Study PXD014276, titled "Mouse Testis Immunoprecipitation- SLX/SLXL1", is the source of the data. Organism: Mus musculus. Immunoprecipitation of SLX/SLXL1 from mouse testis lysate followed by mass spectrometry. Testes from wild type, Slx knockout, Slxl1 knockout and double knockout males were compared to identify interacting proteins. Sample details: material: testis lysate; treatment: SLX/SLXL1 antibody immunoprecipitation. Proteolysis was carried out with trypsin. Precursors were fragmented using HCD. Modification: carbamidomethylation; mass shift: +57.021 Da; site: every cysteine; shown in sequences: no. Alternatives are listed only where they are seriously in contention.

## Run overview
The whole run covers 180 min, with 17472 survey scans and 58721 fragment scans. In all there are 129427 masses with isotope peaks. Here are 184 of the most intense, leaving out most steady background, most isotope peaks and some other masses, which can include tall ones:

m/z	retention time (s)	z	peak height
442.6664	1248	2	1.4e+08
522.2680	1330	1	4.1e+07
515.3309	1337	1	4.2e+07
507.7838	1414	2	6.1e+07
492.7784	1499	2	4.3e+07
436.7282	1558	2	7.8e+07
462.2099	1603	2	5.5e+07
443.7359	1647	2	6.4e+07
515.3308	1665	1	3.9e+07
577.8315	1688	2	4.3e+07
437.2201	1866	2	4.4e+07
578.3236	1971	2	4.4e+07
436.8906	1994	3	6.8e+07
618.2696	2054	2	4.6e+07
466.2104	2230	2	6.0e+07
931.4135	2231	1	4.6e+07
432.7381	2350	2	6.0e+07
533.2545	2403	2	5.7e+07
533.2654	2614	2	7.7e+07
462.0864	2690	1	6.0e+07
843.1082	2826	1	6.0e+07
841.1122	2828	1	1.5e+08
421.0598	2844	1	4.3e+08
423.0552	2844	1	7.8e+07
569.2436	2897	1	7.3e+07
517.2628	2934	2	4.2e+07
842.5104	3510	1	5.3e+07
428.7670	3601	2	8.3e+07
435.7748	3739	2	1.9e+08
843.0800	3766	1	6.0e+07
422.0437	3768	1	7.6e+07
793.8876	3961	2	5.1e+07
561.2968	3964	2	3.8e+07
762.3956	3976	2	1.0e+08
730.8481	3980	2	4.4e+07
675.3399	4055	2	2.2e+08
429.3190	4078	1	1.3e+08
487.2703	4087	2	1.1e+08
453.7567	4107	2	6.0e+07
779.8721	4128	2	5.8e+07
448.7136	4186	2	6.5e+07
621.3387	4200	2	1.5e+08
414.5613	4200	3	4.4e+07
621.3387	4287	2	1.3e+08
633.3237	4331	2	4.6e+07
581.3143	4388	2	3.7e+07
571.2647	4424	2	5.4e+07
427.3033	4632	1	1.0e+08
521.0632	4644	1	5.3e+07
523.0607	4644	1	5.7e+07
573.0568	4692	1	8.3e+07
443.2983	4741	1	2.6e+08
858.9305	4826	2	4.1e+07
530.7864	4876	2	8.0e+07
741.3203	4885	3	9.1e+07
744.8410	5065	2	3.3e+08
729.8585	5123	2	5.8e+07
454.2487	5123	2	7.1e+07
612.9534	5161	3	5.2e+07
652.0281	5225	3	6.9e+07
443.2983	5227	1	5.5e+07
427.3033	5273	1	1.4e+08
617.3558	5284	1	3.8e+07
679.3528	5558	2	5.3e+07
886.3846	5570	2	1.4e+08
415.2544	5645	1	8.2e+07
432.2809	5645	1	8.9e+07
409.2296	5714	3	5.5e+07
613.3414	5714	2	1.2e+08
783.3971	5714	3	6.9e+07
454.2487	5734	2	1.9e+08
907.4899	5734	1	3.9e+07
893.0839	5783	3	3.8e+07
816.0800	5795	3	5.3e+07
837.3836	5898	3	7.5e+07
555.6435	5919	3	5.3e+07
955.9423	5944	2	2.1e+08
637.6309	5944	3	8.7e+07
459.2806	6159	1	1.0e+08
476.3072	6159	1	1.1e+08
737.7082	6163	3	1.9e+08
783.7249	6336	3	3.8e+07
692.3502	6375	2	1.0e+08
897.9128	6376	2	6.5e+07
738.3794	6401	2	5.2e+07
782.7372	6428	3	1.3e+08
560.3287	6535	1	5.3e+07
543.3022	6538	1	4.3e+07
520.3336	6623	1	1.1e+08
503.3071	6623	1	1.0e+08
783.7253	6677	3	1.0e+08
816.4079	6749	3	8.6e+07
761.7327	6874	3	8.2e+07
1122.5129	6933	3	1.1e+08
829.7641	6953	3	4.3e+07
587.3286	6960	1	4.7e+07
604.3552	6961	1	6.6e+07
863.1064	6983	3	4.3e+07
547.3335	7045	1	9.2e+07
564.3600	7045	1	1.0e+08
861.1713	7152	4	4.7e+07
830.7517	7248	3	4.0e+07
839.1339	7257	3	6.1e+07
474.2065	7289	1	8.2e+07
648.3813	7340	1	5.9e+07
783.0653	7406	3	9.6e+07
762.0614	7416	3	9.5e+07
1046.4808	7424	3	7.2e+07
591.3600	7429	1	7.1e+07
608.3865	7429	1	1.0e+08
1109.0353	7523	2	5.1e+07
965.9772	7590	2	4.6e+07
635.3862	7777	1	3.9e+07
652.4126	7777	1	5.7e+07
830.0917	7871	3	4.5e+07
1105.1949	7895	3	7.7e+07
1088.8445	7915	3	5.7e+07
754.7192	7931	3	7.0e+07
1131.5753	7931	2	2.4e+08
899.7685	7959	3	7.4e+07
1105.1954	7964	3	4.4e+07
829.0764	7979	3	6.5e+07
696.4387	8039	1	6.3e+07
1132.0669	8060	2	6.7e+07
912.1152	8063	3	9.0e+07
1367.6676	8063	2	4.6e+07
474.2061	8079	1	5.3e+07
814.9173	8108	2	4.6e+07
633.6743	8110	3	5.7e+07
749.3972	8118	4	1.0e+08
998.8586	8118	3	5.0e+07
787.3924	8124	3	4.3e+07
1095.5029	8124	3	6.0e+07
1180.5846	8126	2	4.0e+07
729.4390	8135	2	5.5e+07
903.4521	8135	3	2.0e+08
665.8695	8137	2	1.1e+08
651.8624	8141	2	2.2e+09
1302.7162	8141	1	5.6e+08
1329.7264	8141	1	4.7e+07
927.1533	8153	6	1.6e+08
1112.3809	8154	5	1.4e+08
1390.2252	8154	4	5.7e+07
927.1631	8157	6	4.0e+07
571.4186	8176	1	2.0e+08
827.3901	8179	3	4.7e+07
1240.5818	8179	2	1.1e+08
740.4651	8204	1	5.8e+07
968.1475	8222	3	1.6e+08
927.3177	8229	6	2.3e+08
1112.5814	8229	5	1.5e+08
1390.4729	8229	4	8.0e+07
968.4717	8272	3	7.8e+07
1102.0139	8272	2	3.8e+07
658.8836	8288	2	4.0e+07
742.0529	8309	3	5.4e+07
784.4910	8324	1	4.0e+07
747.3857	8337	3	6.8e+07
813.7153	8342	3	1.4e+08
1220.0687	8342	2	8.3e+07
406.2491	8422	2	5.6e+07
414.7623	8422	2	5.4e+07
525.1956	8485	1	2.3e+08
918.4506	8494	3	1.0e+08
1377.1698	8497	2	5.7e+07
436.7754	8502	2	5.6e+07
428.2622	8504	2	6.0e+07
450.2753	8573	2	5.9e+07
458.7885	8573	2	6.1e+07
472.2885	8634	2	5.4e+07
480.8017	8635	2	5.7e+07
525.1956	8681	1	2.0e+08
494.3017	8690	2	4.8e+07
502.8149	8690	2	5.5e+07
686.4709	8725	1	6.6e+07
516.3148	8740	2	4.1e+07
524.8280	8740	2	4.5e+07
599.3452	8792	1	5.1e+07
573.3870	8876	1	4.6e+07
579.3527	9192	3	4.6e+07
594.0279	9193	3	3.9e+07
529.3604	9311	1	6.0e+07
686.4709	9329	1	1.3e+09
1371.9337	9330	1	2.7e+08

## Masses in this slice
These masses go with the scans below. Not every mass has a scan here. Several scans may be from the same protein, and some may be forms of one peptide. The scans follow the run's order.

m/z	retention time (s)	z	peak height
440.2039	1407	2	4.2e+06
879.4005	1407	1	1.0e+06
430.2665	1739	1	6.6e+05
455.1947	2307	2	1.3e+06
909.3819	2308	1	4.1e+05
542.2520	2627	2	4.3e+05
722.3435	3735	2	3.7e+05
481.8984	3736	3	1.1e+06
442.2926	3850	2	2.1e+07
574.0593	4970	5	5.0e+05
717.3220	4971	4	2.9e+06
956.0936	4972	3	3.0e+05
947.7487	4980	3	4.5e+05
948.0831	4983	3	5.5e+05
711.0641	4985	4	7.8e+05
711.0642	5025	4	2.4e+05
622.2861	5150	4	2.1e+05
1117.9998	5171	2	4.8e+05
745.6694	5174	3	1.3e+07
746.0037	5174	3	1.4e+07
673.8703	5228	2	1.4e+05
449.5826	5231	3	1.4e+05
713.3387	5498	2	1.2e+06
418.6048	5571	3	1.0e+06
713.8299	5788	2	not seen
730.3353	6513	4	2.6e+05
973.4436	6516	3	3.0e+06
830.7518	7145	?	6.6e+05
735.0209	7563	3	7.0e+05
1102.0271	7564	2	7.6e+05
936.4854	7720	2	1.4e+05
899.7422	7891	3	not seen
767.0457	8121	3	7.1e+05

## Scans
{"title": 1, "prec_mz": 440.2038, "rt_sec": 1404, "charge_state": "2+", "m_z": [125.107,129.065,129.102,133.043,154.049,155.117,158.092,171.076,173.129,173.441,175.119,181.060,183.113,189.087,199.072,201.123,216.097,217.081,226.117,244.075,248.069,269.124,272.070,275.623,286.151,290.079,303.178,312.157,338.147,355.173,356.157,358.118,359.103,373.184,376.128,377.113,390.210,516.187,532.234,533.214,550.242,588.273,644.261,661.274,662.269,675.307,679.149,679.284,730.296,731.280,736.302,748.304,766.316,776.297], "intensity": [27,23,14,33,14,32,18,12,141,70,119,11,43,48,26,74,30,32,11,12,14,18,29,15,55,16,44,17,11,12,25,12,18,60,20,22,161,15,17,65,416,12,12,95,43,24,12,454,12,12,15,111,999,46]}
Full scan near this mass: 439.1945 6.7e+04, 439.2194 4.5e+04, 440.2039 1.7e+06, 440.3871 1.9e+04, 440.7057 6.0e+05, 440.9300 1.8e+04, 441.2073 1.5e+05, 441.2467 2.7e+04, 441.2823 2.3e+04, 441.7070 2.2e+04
Hits:
- LSECSQR [0.99]
Source protein: a variant or close relative of Predicted gene 10058 (Gm14632, Q62478)
Ions assigned:
| m/z | ion |
|---|---|
| 133.043 | imm C(cam) |
| 158.092 | y_1-NH3 |
| 173.129 | a_2 |
| 175.119 | y_1 |
| 183.113 | b_2-H2O |
| 189.087 | SE-CO internal |
| 199.072 | SE-H2O internal |
| 201.123 | b_2 |
| 216.097 | SQ internal |
| 217.081 | SE internal |
| 248.069 | CS internal |
| 272.070 | EC-H2O internal |
| 275.623 | y_4²⁺ |
| 286.151 | y_2-NH3 |
| 290.079 | EC internal |
| 303.178 | y_2 |
| 312.157 | b_3-H2O |
| 358.118 | CSQ-H2O internal |
| 359.103 | SEC-H2O internal |
| 373.184 | y_3-NH3 |
| 376.128 | CSQ internal |
| 377.113 | SEC internal |
| 390.210 | y_3 |
| 532.234 | y_4-H2O |
| 533.214 | y_4-NH3 |
| 550.242 | y_4 |
| 661.274 | y_5-H2O |
| 679.284 | y_5 |
| 748.304 | y_6-H2O |
| 766.316 | y_6 |

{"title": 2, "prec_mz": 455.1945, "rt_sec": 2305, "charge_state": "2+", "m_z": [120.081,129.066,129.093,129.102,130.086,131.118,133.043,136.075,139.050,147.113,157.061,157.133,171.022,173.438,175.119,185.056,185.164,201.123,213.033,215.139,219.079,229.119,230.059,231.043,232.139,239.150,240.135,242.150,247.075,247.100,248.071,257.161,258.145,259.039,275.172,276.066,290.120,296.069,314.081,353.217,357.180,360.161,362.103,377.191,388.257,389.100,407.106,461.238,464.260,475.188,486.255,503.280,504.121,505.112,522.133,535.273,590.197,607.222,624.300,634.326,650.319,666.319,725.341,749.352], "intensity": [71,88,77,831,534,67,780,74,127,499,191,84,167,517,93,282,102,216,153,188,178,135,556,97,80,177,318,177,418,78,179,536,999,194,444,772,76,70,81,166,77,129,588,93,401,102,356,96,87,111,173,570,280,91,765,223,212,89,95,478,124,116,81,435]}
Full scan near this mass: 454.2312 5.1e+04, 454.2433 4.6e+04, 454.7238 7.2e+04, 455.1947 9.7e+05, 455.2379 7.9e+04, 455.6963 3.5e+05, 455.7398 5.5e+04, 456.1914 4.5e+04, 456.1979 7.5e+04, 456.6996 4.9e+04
Hits:
- CDMDIQK [0.99]
Source protein: a variant or close relative of Predicted gene 10058 (Gm14632, Q62478)
Ions assigned:
| m/z | ion |
|---|---|
| 129.102 | y_1-H2O |
| 130.086 | y_1-NH3 |
| 133.043 | a_1 |
| 147.113 | y_1 |
| 201.123 | DI-CO internal |
| 219.079 | DM-CO internal |
| 229.119 | DI internal |
| 242.150 | IQ internal |
| 247.075 | DM internal |
| 248.071 | a_2 |
| 257.161 | y_2-H2O |
| 258.145 | y_2-NH3 |
| 275.172 | y_2 |
| 276.066 | b_2 |
| 357.180 | DIQ internal |
| 360.161 | MDI internal |
| 362.103 | DMD internal |
| 388.257 | y_3 |
| 407.106 | b_3 |
| 475.188 | DMDI internal |
| 486.255 | y_4-NH3 |
| 503.280 | y_4 |
| 504.121 | b_4-H2O |
| 522.133 | b_4 |
| 634.326 | y_5 |
| 749.352 | y_6 |

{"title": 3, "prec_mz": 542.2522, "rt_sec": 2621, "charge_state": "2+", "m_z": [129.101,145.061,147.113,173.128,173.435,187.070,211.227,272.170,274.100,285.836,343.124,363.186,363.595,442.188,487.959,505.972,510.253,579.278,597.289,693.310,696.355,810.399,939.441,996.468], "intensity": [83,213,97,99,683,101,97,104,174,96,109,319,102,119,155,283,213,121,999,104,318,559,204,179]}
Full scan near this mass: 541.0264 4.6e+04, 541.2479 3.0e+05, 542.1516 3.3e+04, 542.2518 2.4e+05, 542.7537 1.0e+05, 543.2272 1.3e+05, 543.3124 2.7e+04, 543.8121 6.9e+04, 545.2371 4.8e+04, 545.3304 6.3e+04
Hits:
- SGENVSFSEK [0.99]
Source protein: a variant or close relative of Predicted gene 10058 (Gm14632, Q62478)
Ions assigned:
| m/z | ion |
|---|---|
| 129.101 | y_1-H2O |
| 145.061 | b_2 |
| 147.113 | y_1 |
| 187.070 | GE internal |
| 274.100 | b_3 |
| 363.186 | y_3 |
| 510.253 | y_4 |
| 579.278 | y_5-H2O |
| 597.289 | y_5 |
| 696.355 | y_6 |
| 810.399 | y_7 |
| 939.441 | y_8 |
| 996.468 | y_9 |

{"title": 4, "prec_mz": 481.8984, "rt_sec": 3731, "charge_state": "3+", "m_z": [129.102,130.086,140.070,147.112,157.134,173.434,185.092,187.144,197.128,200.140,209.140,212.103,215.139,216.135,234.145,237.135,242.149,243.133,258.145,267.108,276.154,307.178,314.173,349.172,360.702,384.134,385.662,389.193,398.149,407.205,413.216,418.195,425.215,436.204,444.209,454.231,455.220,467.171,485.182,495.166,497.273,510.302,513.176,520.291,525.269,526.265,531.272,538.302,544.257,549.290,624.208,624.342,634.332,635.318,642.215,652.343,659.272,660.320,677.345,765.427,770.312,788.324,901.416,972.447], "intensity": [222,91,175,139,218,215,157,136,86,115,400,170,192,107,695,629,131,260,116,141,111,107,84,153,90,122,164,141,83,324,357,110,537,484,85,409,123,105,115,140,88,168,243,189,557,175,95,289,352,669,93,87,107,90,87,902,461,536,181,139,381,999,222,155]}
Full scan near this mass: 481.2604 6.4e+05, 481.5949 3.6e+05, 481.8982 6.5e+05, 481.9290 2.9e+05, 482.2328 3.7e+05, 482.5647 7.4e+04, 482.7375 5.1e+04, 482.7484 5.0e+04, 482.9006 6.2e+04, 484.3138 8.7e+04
Hits:
- QTLEAIEDMHEK [0.99]
Source protein: a variant or close relative of Predicted gene 10058 (Gm14632, Q62478)
Ions assigned:
| m/z | ion |
|---|---|
| 129.102 | y_1-H2O |
| 130.086 | y_1-NH3 |
| 147.112 | y_1 |
| 212.103 | b_2-H2O |
| 258.145 | y_2-H2O |
| 276.154 | y_2 |
| 314.173 | LEA internal |
| 384.134 | DMH internal |
| 385.662 | y_6-H2O²⁺ |
| 398.149 | MHE internal |
| 413.216 | y_3 |
| 454.231 | b_4-H2O |
| 455.220 | b_4-NH3 |
| 513.176 | EDMH internal |
| 525.269 | b_5-H2O |
| 544.257 | y_4 |
| 659.272 | y_5 |
| 770.312 | y_6-H2O |
| 788.324 | y_6 |
| 901.416 | y_7 |
| 972.447 | y_8 |

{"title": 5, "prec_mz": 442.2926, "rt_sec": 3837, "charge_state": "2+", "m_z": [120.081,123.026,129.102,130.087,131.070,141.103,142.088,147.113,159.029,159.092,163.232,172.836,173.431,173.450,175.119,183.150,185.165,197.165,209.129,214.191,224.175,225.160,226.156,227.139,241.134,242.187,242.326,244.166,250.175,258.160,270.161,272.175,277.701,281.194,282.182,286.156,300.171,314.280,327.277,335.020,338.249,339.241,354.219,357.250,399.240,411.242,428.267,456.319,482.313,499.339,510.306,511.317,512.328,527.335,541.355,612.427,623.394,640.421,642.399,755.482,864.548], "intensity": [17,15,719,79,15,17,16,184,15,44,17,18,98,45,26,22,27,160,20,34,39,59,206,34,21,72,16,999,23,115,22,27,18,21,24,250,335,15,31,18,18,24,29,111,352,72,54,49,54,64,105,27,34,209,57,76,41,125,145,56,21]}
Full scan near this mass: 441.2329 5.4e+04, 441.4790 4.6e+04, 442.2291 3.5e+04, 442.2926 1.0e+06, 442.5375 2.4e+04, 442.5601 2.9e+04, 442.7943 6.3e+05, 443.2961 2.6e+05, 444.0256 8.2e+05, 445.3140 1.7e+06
Hits:
- KLWVIPK [0.99]
Source protein: Predicted gene 10058 (Gm14632, Q62478)
Ions assigned:
| m/z | ion |
|---|---|
| 129.102 | y_1-H2O |
| 130.087 | y_1-NH3 |
| 147.113 | y_1 |
| 159.092 | imm W |
| 214.191 | a_2 |
| 224.175 | b_2-H2O |
| 225.160 | b_2-NH3 |
| 226.156 | y_2-H2O |
| 227.139 | y_2-NH3 |
| 242.187 | b_2 |
| 244.166 | y_2 |
| 258.160 | WV-CO internal |
| 272.175 | LW-CO internal |
| 286.156 | WV internal |
| 300.171 | LW internal |
| 339.241 | y_3-H2O |
| 357.250 | y_3 |
| 399.240 | LWV internal |
| 411.242 | b_3-NH3 |
| 428.267 | b_3 |
| 456.319 | y_4 |
| 499.339 | a_4 |
| 510.306 | b_4-NH3 |
| 512.328 | LWVI internal |
| 527.335 | b_4 |
| 612.427 | a_5 |
| 623.394 | b_5-NH3 |
| 640.421 | b_5 |
| 642.399 | y_5 |
| 755.482 | y_6 |

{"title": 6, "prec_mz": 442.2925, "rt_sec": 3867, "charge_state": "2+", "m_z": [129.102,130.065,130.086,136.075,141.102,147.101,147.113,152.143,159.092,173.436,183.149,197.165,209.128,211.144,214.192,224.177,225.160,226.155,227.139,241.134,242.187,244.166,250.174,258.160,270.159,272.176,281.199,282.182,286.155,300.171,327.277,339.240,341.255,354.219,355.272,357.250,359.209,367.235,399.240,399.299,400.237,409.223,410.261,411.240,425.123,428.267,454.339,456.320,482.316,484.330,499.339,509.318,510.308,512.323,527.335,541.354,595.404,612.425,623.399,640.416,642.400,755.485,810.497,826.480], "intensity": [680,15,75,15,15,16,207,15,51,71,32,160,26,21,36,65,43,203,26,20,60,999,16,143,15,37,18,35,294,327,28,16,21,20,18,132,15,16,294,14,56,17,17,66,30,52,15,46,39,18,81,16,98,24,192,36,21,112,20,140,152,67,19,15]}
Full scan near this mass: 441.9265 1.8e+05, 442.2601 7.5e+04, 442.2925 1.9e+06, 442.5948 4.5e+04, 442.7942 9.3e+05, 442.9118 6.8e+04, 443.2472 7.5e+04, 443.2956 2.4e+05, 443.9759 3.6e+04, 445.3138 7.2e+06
The same precursor as scan 5. Shared peaks include scan 5's b_4, b_5, y_1, y_2, y_3, y_4, y_5 and y_6.
Hits:
- KLWVIPK [0.99]
Source protein: Predicted gene 10058 (Gm14632, Q62478)
Ions assigned:
| m/z | ion |
|---|---|
| 129.102 | y_1-H2O |
| 130.086 | y_1-NH3 |
| 147.113 | y_1 |
| 159.092 | imm W |
| 183.149 | IP-CO internal |
| 211.144 | IP internal |
| 214.192 | a_2 |
| 224.177 | b_2-H2O |
| 225.160 | b_2-NH3 |
| 226.155 | y_2-H2O |
| 227.139 | y_2-NH3 |
| 242.187 | b_2 |
| 244.166 | y_2 |
| 258.160 | WV-CO internal |
| 272.176 | LW-CO internal |
| 286.155 | WV internal |
| 300.171 | LW internal |
| 339.240 | y_3-H2O |
| 357.250 | y_3 |
| 399.240 | LWV internal |
| 411.240 | b_3-NH3 |
| 428.267 | b_3 |
| 456.320 | y_4 |
| 499.339 | a_4 |
| 510.308 | b_4-NH3 |
| 512.323 | LWVI internal |
| 527.335 | b_4 |
| 612.425 | a_5 |
| 623.399 | b_5-NH3 |
| 640.416 | b_5 |
| 642.400 | y_5 |
| 755.485 | y_6 |

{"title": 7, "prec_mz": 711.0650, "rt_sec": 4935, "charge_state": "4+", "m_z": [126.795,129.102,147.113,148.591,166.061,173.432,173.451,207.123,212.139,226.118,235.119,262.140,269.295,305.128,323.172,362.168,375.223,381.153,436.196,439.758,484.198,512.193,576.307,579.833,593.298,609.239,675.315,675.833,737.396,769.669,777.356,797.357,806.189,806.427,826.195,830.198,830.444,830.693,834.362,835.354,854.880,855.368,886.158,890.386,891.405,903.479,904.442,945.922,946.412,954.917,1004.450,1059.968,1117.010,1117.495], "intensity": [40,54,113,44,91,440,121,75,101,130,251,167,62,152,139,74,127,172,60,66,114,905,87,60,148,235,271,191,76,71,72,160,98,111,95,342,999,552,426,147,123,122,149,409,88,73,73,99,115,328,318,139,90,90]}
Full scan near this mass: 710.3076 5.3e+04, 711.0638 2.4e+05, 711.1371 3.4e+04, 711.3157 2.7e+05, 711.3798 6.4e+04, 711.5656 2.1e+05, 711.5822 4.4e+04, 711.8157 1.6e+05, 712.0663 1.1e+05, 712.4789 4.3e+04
Hits:
- HENMPPQVEADEDIRDEQDSMLDK [0.99]
Source protein: a variant or close relative of Predicted gene 10058 (Gm14632, Q62478)
Ions assigned:
| m/z | ion |
|---|---|
| 129.102 | y_1-H2O |
| 147.113 | y_1 |
| 226.118 | PQ internal |
| 262.140 | y_2 |
| 305.128 | b_5²⁺ |
| 323.172 | PPQ internal |
| 375.223 | y_3 |
| 381.153 | b_3 |
| 484.198 | a_4 |
| 512.193 | b_4 |
| 593.298 | y_5 |
| 609.239 | b_5 |
| 675.315 | y_11²⁺ |
| 777.356 | y_20³⁺ |
| 797.357 | y_13²⁺ |
| 834.362 | b_7 |
| 854.880 | y_14²⁺ |
| 890.386 | y_15²⁺ |
| 945.922 | y_16-H2O²⁺ |
| 946.412 | y_16-NH3²⁺ |
| 954.917 | y_16²⁺ |
| 1004.450 | y_17²⁺ |
| 1059.968 | y_18-NH3²⁺ |
| 1117.010 | y_19²⁺ |

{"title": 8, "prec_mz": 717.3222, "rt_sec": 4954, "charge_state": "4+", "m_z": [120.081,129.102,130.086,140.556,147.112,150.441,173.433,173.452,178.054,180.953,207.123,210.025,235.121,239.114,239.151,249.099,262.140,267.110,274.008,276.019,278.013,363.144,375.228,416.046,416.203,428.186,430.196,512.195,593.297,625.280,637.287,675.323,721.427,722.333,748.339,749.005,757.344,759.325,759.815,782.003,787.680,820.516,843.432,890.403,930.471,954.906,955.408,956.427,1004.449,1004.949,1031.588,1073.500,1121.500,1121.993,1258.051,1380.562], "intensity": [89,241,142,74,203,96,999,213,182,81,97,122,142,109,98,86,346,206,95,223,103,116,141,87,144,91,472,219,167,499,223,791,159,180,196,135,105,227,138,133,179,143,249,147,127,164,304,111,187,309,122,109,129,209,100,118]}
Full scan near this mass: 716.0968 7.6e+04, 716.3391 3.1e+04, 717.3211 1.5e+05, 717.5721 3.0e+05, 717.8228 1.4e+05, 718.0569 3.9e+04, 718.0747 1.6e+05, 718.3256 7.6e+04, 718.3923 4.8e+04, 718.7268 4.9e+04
Hits:
- HENMLPHVEADEDIRDEQDSMLDK [0.99]
Source protein: a variant or close relative of Predicted gene 10058 (Gm14632, Q62478)
Ions assigned:
| m/z | ion |
|---|---|
| 129.102 | y_1-H2O |
| 130.086 | y_1-NH3 |
| 147.112 | y_1 |
| 207.123 | PH-CO internal |
| 235.121 | PH internal |
| 239.114 | a_2 |
| 249.099 | b_2-H2O |
| 262.140 | y_2 |
| 267.110 | b_2 |
| 363.144 | b_3-H2O |
| 375.228 | y_3 |
| 430.196 | b_7²⁺ |
| 512.195 | b_4 |
| 593.297 | y_5 |
| 625.280 | b_5 |
| 637.287 | b_11²⁺ |
| 675.323 | y_11²⁺ |
| 722.333 | b_6 |
| 759.325 | b_13²⁺ |
| 787.680 | b_20³⁺ |
| 890.403 | y_15²⁺ |
| 954.906 | y_16²⁺ |
| 955.408 | y_16²⁺+i |
| 1004.449 | y_17²⁺ |
| 1004.949 | y_17²⁺+i |
| 1121.500 | y_19²⁺ |
| 1121.993 | y_19²⁺+i |

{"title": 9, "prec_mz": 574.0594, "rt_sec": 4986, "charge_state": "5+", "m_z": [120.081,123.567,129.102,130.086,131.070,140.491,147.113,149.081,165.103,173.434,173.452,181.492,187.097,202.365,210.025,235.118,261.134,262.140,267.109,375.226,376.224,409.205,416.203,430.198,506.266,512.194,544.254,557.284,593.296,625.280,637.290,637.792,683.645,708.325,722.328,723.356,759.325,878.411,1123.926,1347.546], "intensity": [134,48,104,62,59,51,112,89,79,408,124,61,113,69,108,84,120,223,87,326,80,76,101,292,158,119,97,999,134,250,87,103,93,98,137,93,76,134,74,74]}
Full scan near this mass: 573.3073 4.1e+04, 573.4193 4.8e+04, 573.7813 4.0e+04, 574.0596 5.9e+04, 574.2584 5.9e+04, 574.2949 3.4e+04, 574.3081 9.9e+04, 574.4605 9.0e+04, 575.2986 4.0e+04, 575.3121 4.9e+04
The same neutral mass as scan 8, in a different charge state. Shared peaks include that scan's b_6, b_7²⁺, b_11²⁺, b_13²⁺, y_1, y_2, y_3 and y_5.
Hits:
- HENMLPHVEADEDIRDEQDSMLDK [0.99]
Source protein: a variant or close relative of Predicted gene 10058 (Gm14632, Q62478)
Ions assigned:
| m/z | ion |
|---|---|
| 129.102 | y_1-H2O |
| 130.086 | y_1-NH3 |
| 147.113 | y_1 |
| 262.140 | y_2 |
| 267.109 | b_2 |
| 375.226 | y_3 |
| 430.198 | b_7²⁺ |
| 506.266 | y_4 |
| 512.194 | b_4 |
| 544.254 | b_9²⁺ |
| 593.296 | y_5 |
| 625.280 | b_5 |
| 637.290 | b_11²⁺ |
| 637.792 | b_11²⁺+i |
| 708.325 | y_6 |
| 722.328 | b_6 |
| 759.325 | b_13²⁺ |

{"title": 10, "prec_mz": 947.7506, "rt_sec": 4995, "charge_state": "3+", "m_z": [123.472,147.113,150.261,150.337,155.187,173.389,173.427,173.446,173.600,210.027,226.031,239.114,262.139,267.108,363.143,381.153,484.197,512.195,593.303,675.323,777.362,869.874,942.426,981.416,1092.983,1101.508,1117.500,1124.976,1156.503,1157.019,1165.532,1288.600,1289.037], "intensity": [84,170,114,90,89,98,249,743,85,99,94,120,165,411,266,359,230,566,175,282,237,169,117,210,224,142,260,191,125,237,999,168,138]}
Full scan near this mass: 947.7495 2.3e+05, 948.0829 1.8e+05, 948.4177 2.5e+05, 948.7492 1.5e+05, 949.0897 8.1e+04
The same neutral mass as scan 7, at another charge. The peaks in common include that scan's b_3, b_4, y_1, y_2, y_5 and y_11²⁺.
Hits:
- HENMPPQVEADEDIRDEQDSMLDK [0.90]
Source protein: a variant or close relative of Predicted gene 10058 (Gm14632, Q62478)
Ions assigned:
| m/z | ion |
|---|---|
| 147.113 | y_1 |
| 239.114 | a_2 |
| 262.139 | y_2 |
| 267.108 | b_2 |
| 363.143 | b_3-H2O |
| 381.153 | b_3 |
| 484.197 | a_4 |
| 512.195 | b_4 |
| 593.303 | y_5 |
| 675.323 | y_11²⁺ |
| 1124.976 | b_19²⁺ |
| 1156.503 | y_20-H2O²⁺ |
| 1157.019 | y_20-NH3²⁺ |
| 1165.532 | y_20²⁺ |

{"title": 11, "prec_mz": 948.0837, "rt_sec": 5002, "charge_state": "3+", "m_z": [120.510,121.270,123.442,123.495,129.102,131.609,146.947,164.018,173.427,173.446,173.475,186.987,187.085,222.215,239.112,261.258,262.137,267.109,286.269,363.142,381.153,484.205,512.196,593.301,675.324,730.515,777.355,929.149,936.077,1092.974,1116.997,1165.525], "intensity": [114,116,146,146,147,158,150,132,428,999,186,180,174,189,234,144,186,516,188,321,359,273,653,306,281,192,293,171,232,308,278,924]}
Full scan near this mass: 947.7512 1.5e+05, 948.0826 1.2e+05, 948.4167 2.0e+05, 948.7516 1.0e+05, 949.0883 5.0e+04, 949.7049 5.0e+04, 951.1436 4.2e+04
Hits:
- HENMPPQVEADEDIRDEQDSMLDK via the M+1 peak [0.90]
Source protein: a variant or close relative of Predicted gene 10058 (Gm14632, Q62478)
Ions assigned:
| m/z | ion |
|---|---|
| 129.102 | y_1-H2O |
| 239.112 | a_2 |
| 262.137 | y_2 |
| 267.109 | b_2 |
| 363.142 | b_3-H2O |
| 381.153 | b_3 |
| 512.196 | b_4 |
| 593.301 | y_5 |
| 675.324 | y_11²⁺ |
| 1116.997 | y_19²⁺ |
| 1165.525 | y_20²⁺ |

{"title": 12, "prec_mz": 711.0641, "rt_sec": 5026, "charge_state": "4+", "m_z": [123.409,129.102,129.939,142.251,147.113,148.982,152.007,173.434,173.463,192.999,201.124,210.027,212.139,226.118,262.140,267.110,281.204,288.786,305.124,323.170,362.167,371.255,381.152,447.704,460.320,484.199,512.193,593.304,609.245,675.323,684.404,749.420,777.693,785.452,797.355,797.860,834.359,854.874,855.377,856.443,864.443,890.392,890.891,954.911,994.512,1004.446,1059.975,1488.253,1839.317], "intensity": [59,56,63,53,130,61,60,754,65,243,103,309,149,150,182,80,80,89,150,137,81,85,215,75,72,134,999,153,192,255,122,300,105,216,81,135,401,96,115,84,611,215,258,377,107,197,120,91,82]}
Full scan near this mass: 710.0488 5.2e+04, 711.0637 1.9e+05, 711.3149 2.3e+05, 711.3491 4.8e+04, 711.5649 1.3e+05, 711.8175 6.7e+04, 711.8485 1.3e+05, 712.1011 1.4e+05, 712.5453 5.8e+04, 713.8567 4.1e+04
The same neutral mass as scan 10, at another charge. Shared peaks include that scan's b_2, b_3, b_4, y_1, y_2 and y_11²⁺.
Hits:
- HENMPPQVEADEDIRDEQDSMLDK [0.99]
Source protein: a variant or close relative of Predicted gene 10058 (Gm14632, Q62478)
Ions assigned:
| m/z | ion |
|---|---|
| 129.102 | y_1-H2O |
| 147.113 | y_1 |
| 226.118 | PQ internal |
| 262.140 | y_2 |
| 267.110 | b_2 |
| 305.124 | b_5²⁺ |
| 323.170 | PPQ internal |
| 381.152 | b_3 |
| 484.199 | a_4 |
| 512.193 | b_4 |
| 609.245 | b_5 |
| 675.323 | y_11²⁺ |
| 797.355 | y_13²⁺ |
| 797.860 | y_13²⁺+i |
| 834.359 | b_7 |
| 854.874 | y_14²⁺ |
| 855.377 | y_14²⁺+i |
| 890.392 | y_15²⁺ |
| 890.891 | y_15²⁺+i |
| 954.911 | y_16²⁺ |
| 1004.446 | y_17²⁺ |

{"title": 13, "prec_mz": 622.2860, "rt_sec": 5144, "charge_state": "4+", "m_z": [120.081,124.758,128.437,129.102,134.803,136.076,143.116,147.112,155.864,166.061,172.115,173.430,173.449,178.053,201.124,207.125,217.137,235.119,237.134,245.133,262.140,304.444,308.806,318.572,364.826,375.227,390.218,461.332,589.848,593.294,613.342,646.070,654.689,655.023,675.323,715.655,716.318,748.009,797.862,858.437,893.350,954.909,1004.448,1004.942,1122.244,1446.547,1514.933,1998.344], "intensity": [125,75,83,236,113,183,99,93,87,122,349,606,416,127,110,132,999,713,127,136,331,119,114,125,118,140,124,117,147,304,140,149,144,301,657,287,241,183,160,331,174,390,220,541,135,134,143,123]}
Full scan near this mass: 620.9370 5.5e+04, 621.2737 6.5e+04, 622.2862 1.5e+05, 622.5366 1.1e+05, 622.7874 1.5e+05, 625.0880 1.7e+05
Relative to scan 8, this peptide measures about 380.14 Da lighter. The peaks in common include scan 8's y_1, y_2, y_3, y_5, y_11²⁺, y_16²⁺ and y_17²⁺. Moved by the same mass: scan 8's b_5 to 245.133 (b_2 here).
Hits:
- MLPHVEADEDIRDEQDSMLDK [0.90]
Source protein: a variant or close relative of Predicted gene 10058 (Gm14632, Q62478)
Ions assigned:
| m/z | ion |
|---|---|
| 129.102 | y_1-H2O |
| 147.112 | y_1 |
| 217.137 | a_2 |
| 245.133 | b_2 |
| 262.140 | y_2 |
| 375.227 | y_3 |
| 593.294 | y_5 |
| 675.323 | y_11²⁺ |
| 715.655 | y_18³⁺ |
| 748.009 | y_19³⁺ |
| 954.909 | y_16²⁺ |
| 1004.448 | y_17²⁺ |

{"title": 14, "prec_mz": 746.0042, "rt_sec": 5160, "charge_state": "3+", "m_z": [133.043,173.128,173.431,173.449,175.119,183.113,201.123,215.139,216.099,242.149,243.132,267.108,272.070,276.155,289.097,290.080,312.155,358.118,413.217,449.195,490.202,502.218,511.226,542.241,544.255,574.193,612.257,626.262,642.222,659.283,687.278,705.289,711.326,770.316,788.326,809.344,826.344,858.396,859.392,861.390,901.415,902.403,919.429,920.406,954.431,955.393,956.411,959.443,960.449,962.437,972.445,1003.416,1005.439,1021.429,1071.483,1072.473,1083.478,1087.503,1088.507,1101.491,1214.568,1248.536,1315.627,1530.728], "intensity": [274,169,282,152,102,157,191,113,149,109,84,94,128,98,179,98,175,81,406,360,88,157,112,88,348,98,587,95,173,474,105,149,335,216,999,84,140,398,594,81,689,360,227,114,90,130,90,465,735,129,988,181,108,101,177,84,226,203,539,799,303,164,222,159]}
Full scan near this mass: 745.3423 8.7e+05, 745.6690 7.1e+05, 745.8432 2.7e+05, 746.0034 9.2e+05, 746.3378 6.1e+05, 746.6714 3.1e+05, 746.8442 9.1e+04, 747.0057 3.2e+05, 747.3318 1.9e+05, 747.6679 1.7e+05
Hits:
- LSECSQSQTLEAIEDMHEK via the M+1 peak [0.99]
Source protein: a variant or close relative of Predicted gene 10058 (Gm14632, Q62478)
Ions assigned:
| m/z | ion |
|---|---|
| 133.043 | imm C(cam) |
| 173.128 | a_2 |
| 183.113 | b_2-H2O |
| 201.123 | b_2 |
| 215.139 | TL internal |
| 216.099 | SQ internal |
| 243.132 | LE internal |
| 267.108 | HE internal |
| 272.070 | EC-H2O internal |
| 276.155 | y_2 |
| 290.080 | EC internal |
| 312.155 | b_3-H2O |
| 413.217 | y_3 |
| 490.202 | b_4 |
| 542.241 | y_9-H2O²⁺ |
| 544.255 | y_4 |
| 659.283 | y_5 |
| 687.278 | b_6-H2O |
| 705.289 | b_6 |
| 770.316 | y_6-H2O |
| 788.326 | y_6 |
| 901.415 | y_7 |
| 954.431 | y_8-H2O |
| 972.445 | y_8 |
| 1003.416 | b_9-H2O |
| 1021.429 | b_9 |
| 1083.478 | y_9-H2O |
| 1101.491 | y_9 |
| 1214.568 | y_10 |
| 1315.627 | y_11 |
| 1530.728 | y_13 |

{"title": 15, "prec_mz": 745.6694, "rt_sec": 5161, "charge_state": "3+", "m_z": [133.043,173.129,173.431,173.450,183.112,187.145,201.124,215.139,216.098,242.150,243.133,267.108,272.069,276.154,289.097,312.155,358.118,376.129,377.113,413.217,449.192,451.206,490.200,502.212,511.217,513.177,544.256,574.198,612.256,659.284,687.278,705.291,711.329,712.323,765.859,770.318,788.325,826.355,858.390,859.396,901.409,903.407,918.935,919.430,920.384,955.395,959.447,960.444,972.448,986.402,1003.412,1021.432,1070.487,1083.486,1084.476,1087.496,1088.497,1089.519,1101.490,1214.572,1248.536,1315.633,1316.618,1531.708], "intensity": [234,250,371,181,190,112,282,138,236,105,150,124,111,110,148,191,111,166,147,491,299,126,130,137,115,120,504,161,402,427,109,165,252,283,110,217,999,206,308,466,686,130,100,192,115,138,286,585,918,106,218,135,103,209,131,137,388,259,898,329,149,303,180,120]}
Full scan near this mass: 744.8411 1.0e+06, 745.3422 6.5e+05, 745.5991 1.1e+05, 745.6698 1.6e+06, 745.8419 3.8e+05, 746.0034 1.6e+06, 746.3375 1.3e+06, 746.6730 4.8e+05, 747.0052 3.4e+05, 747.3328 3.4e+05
Compared with scan 4, the neutral mass is about 791.31 Da heavier. The peaks in common include that scan's y_2, y_3, y_4, y_5, y_6, y_7 and y_8.
Hits:
- LSECSQSQTLEAIEDMHEK [0.99]
Source protein: a variant or close relative of Predicted gene 10058 (Gm14632, Q62478)
Ions assigned:
| m/z | ion |
|---|---|
| 133.043 | imm C(cam) |
| 173.129 | a_2 |
| 183.112 | b_2-H2O |
| 187.145 | TL-CO internal |
| 201.124 | b_2 |
| 215.139 | TL internal |
| 216.098 | SQ internal |
| 243.133 | LE internal |
| 267.108 | HE internal |
| 276.154 | y_2 |
| 312.155 | b_3-H2O |
| 358.118 | CSQ-H2O internal |
| 376.129 | CSQ internal |
| 377.113 | SEC internal |
| 413.217 | y_3 |
| 451.206 | y_7²⁺ |
| 490.200 | b_4 |
| 513.177 | EDMH internal |
| 544.256 | y_4 |
| 659.284 | y_5 |
| 687.278 | b_6-H2O |
| 705.291 | b_6 |
| 765.859 | y_13²⁺ |
| 770.318 | y_6-H2O |
| 788.325 | y_6 |
| 901.409 | y_7 |
| 920.384 | b_8 |
| 972.448 | y_8 |
| 1003.412 | b_9-H2O |
| 1021.432 | b_9 |
| 1083.486 | y_9-H2O |
| 1084.476 | y_9-NH3 |
| 1101.490 | y_9 |
| 1214.572 | y_10 |
| 1315.633 | y_11 |

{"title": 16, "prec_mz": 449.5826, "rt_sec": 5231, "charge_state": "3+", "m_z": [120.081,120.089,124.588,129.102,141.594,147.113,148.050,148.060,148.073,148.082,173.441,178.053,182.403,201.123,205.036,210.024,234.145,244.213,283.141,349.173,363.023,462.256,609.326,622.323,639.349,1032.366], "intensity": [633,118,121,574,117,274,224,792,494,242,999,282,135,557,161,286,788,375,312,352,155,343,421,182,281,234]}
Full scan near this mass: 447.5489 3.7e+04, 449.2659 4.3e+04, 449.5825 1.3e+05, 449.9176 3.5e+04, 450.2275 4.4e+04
Hits:
- DLKPANVFLDSK [0.99]
Source protein: Serine/threonine-protein kinase Nek2 (Nek2, O35942)
Ions assigned:
| m/z | ion |
|---|---|
| 120.081 | imm F |
| 129.102 | y_1-H2O |
| 147.113 | y_1 |
| 201.123 | a_2 |
| 234.145 | y_2 |
| 283.141 | PAN internal |
| 349.173 | y_3 |
| 462.256 | y_4 |
| 609.326 | y_5 |
| 622.323 | b_6-NH3 |
| 639.349 | b_6 |

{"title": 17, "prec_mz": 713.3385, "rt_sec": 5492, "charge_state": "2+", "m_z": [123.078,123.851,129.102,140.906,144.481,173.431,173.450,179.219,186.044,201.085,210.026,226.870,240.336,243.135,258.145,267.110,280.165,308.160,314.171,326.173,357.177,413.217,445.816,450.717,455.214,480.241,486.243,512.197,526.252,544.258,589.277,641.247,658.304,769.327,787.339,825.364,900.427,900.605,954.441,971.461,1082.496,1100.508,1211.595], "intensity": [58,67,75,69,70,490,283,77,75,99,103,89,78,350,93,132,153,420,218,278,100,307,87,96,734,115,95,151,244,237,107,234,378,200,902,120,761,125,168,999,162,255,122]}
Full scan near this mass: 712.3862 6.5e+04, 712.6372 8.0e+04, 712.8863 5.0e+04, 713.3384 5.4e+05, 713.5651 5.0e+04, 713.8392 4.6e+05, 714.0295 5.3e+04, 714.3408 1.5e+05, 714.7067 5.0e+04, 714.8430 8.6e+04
Hits:
- (-17.03)-QTLEAIENMHEK [0.99]
Source protein: a variant or close relative of Predicted gene 10058 (Gm14632, Q62478)
Ions assigned:
| m/z | ion |
|---|---|
| 129.102 | y_1-H2O |
| 243.135 | LE internal |
| 258.145 | y_2-H2O |
| 267.110 | HE internal |
| 308.160 | b_3-H2O |
| 314.171 | LEA internal |
| 326.173 | b_3 |
| 357.177 | IEN internal |
| 413.217 | y_3 |
| 450.717 | y_7²⁺ |
| 455.214 | b_4 |
| 486.243 | y_8²⁺ |
| 512.197 | ENMH internal |
| 526.252 | b_5 |
| 544.258 | y_4 |
| 658.304 | y_5 |
| 769.327 | y_6-H2O |
| 787.339 | y_6 |
| 900.427 | y_7 |
| 954.441 | y_8-NH3 |
| 971.461 | y_8 |
| 1082.496 | y_9-H2O |
| 1100.508 | y_9 |

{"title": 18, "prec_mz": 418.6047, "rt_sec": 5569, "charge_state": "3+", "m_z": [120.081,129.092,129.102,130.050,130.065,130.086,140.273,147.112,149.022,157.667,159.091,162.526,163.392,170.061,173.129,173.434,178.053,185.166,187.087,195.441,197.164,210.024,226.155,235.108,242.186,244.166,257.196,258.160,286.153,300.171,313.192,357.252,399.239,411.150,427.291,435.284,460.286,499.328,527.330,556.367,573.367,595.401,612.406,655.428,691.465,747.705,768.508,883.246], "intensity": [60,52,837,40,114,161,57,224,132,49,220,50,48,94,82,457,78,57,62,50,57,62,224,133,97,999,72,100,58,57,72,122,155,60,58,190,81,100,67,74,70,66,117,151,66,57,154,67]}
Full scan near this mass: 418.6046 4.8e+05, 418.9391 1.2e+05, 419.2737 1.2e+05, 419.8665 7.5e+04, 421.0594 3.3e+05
Relative to scan 5, this peptide measures about 370.22 Da heavier. Shared peaks include that scan's y_1, y_2 and y_3. Shifted by that mass: scan 5's b_2 to 612.406 (b_5 here).
Hits:
- (+42.01)-SIKKLWVIPK [0.90]
Source protein: Predicted gene 10058 (Gm14632, Q62478)
Ions assigned:
| m/z | ion |
|---|---|
| 129.102 | y_1-H2O |
| 130.050 | b_1 |
| 130.086 | y_1-NH3 |
| 147.112 | y_1 |
| 159.091 | imm W |
| 226.155 | y_2-H2O |
| 244.166 | y_2 |
| 313.192 | y_5-NH3²⁺ |
| 357.252 | y_3 |
| 399.239 | LWV internal |
| 499.328 | b_4 |
| 527.330 | KLWV internal |
| 612.406 | b_5 |

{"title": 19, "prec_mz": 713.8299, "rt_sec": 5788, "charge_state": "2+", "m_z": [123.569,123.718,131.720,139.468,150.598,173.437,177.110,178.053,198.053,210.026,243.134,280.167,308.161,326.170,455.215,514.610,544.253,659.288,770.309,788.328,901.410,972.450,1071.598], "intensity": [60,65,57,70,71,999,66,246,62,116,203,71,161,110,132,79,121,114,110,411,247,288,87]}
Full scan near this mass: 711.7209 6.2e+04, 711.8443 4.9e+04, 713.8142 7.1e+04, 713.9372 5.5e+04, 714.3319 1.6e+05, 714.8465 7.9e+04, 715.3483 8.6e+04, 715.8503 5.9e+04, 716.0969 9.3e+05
Relative to scan 4, this peptide measures about 17.03 Da lighter. The peaks in common include that scan's y_4, y_5, y_6, y_7 and y_8.
Hits:
- (-17.03)-QTLEAIEDMHEK [0.99]
Source protein: a variant or close relative of Predicted gene 10058 (Gm14632, Q62478)
Ions assigned:
| m/z | ion |
|---|---|
| 243.134 | LE internal |
| 308.161 | b_3-H2O |
| 326.170 | b_3 |
| 455.215 | b_4 |
| 544.253 | y_4 |
| 659.288 | y_5 |
| 770.309 | y_6-H2O |
| 788.328 | y_6 |
| 901.410 | y_7 |
| 972.450 | y_8 |

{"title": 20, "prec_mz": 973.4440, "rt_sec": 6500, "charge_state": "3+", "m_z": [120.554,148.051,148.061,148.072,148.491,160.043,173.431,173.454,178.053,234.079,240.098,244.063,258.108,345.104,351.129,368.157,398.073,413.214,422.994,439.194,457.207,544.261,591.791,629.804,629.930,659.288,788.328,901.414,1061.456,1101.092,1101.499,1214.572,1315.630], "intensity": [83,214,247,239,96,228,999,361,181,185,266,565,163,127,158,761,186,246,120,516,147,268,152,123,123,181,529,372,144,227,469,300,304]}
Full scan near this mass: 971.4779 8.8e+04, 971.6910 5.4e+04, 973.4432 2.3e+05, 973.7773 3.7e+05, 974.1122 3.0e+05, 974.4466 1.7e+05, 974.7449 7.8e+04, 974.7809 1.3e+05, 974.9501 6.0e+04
Compared with scan 15, this peptide measures about 683.32 Da heavier. The peaks in common include scan 15's y_3, y_4, y_5, y_6, y_7, y_9, y_10 and y_11.
Hits:
- EQQALNLSECSQSQTLEAIEDMHEK [0.90]
Source protein: a variant or close relative of Predicted gene 10058 (Gm14632, Q62478)
Ions assigned:
| m/z | ion |
|---|---|
| 240.098 | b_2-H2O |
| 258.108 | b_2 |
| 368.157 | b_3-H2O |
| 413.214 | y_3 |
| 439.194 | b_4-H2O |
| 457.207 | b_4 |
| 544.261 | y_4 |
| 659.288 | y_5 |
| 788.328 | y_6 |
| 901.414 | y_7 |
| 1061.456 | y_18²⁺ |
| 1101.499 | y_9 |
| 1214.572 | y_10 |
| 1315.630 | y_11 |

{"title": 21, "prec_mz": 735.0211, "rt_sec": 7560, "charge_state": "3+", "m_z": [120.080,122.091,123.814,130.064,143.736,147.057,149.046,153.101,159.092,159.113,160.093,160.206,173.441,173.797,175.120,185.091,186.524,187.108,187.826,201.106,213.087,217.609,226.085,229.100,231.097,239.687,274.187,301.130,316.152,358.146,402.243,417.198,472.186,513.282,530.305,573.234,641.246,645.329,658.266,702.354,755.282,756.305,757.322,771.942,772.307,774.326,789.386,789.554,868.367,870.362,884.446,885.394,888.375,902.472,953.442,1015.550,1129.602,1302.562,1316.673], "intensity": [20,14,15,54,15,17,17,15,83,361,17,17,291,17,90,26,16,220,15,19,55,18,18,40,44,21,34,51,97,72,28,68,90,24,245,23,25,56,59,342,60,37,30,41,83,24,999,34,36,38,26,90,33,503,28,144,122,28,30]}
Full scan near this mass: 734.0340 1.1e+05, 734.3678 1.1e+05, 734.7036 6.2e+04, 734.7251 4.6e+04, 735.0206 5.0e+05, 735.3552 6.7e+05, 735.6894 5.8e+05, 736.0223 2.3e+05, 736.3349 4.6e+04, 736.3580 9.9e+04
Hits:
- SVETPMENWNLLSGDQQVR [0.99]
Source protein: a variant or close relative of Predicted gene 10058 (Gm14632, Q62478)
Ions assigned:
| m/z | ion |
|---|---|
| 159.092 | imm W |
| 159.113 | a_2 |
| 175.120 | y_1 |
| 187.108 | b_2 |
| 201.106 | PM-CO internal |
| 213.087 | ET-H2O internal |
| 229.100 | PM internal |
| 231.097 | ET internal |
| 274.187 | y_2 |
| 301.130 | NW internal |
| 316.152 | b_3 |
| 358.146 | PME internal |
| 402.243 | y_3 |
| 417.198 | b_4 |
| 472.186 | PMEN internal |
| 513.282 | y_4-NH3 |
| 530.305 | y_4 |
| 645.329 | y_5 |
| 658.266 | PMENW internal |
| 702.354 | y_6 |
| 772.307 | PMENWN internal |
| 774.326 | b_7 |
| 789.386 | y_7 |
| 870.362 | b_8-H2O |
| 884.446 | y_8-H2O |
| 888.375 | b_8 |
| 902.472 | y_8 |
| 1015.550 | y_9 |
| 1129.602 | y_10 |

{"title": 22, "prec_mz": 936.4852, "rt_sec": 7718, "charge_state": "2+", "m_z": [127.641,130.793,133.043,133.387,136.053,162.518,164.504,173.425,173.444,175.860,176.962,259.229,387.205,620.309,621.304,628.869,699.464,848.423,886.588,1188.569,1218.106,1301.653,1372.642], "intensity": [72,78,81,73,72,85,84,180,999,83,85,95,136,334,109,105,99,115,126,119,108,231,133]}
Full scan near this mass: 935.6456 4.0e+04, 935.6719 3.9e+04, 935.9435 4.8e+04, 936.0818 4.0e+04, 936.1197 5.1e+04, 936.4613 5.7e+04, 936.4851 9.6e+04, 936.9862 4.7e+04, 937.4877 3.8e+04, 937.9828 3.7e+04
Hits:
- LLCLAGGPELDLPSSAMK [0.60]
Source protein: Serine/threonine-protein kinase Nek2 (Nek2, O35942), if the peptide is right
Ions assigned:
| m/z | ion |
|---|---|
| 133.043 | imm C(cam) |
| 387.205 | b_3 |
| 620.309 | y_6 |
| 848.423 | y_8 |
| 1301.653 | y_13 |

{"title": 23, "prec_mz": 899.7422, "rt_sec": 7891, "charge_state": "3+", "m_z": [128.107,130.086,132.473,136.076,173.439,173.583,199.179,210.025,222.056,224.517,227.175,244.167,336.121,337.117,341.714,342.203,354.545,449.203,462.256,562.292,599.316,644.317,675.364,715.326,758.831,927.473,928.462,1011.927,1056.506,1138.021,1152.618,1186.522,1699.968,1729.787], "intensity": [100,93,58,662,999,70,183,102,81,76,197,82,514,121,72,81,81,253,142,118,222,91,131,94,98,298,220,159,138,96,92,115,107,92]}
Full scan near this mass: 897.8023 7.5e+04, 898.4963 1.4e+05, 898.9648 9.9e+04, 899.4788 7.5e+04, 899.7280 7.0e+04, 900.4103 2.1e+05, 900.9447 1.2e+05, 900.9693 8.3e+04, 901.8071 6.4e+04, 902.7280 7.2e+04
Hits:
- DGYLLLLDYDSDEEEEQAHSEVK [0.90]
Source protein: Predicted gene 10058 (Gm14632, Q62478)
Ions assigned:
| m/z | ion |
|---|---|
| 130.086 | y_1-NH3 |
| 136.076 | imm Y |
| 199.179 | LL-CO internal |
| 227.175 | LL internal |
| 336.121 | b_3 |
| 342.203 | LLD internal |
| 449.203 | b_4 |
| 462.256 | y_4 |
| 562.292 | b_5 |
| 599.316 | y_5 |
| 675.364 | b_6 |
| 758.831 | y_13²⁺ |
| 1011.927 | y_17²⁺ |
| 1056.506 | y_9 |

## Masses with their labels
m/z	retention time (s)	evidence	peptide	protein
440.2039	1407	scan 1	LSECSQR	a variant or close relative of Predicted gene 10058 (Q62478)
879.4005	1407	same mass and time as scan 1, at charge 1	LSECSQR	a variant or close relative of Predicted gene 10058 (Q62478)
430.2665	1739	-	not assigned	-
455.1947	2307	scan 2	CDMDIQK	a variant or close relative of Predicted gene 10058 (Q62478)
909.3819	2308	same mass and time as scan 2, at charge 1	CDMDIQK	a variant or close relative of Predicted gene 10058 (Q62478)
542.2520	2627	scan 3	SGENVSFSEK	a variant or close relative of Predicted gene 10058 (Q62478)
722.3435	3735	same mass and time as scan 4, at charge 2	QTLEAIEDMHEK	a variant or close relative of Predicted gene 10058 (Q62478)
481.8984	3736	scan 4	QTLEAIEDMHEK	a variant or close relative of Predicted gene 10058 (Q62478)
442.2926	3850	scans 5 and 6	KLWVIPK	Predicted gene 10058 (Q62478)
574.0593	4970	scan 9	HENMLPHVEADEDIRDEQDSMLDK	a variant or close relative of Predicted gene 10058 (Q62478)
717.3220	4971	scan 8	HENMLPHVEADEDIRDEQDSMLDK	a variant or close relative of Predicted gene 10058 (Q62478)
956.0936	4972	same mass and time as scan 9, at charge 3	HENMLPHVEADEDIRDEQDSMLDK	a variant or close relative of Predicted gene 10058 (Q62478)
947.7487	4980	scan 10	HENMPPQVEADEDIRDEQDSMLDK	a variant or close relative of Predicted gene 10058 (Q62478)
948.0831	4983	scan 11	HENMPPQVEADEDIRDEQDSMLDK via the M+1 peak	a variant or close relative of Predicted gene 10058 (Q62478)
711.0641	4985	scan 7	HENMPPQVEADEDIRDEQDSMLDK	a variant or close relative of Predicted gene 10058 (Q62478)
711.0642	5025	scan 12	HENMPPQVEADEDIRDEQDSMLDK	a variant or close relative of Predicted gene 10058 (Q62478)
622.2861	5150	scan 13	MLPHVEADEDIRDEQDSMLDK	a variant or close relative of Predicted gene 10058 (Q62478)
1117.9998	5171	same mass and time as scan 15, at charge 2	LSECSQSQTLEAIEDMHEK	a variant or close relative of Predicted gene 10058 (Q62478)
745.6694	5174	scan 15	LSECSQSQTLEAIEDMHEK	a variant or close relative of Predicted gene 10058 (Q62478)
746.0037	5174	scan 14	LSECSQSQTLEAIEDMHEK via the M+1 peak	a variant or close relative of Predicted gene 10058 (Q62478)
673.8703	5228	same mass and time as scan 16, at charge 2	DLKPANVFLDSK	Nek2
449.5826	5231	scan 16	DLKPANVFLDSK	Nek2
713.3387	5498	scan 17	(-17.03)-QTLEAIENMHEK	a variant or close relative of Predicted gene 10058 (Q62478)
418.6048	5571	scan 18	(+42.01)-SIKKLWVIPK	Predicted gene 10058 (Q62478)
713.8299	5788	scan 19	(-17.03)-QTLEAIEDMHEK	a variant or close relative of Predicted gene 10058 (Q62478)
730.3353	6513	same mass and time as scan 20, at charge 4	EQQALNLSECSQSQTLEAIEDMHEK	a variant or close relative of Predicted gene 10058 (Q62478)
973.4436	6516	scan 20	EQQALNLSECSQSQTLEAIEDMHEK	a variant or close relative of Predicted gene 10058 (Q62478)
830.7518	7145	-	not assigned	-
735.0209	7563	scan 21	SVETPMENWNLLSGDQQVR	a variant or close relative of Predicted gene 10058 (Q62478)
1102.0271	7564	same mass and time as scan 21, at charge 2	SVETPMENWNLLSGDQQVR	a variant or close relative of Predicted gene 10058 (Q62478)
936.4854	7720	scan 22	LLCLAGGPELDLPSSAMK (uncertain)	Nek2, if the peptide is right
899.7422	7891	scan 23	DGYLLLLDYDSDEEEEQAHSEVK	Predicted gene 10058 (Q62478)
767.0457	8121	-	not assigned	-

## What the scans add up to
- Scans 1, 2, 3, 4, 5, 6, 7, 8, 9, 10, 11, 12, 13, 14, 15, 17, 18, 19, 20, 21 and 23: 14 peptides of Predicted gene 10058 (Gm14632, Q62478) or of its close relatives.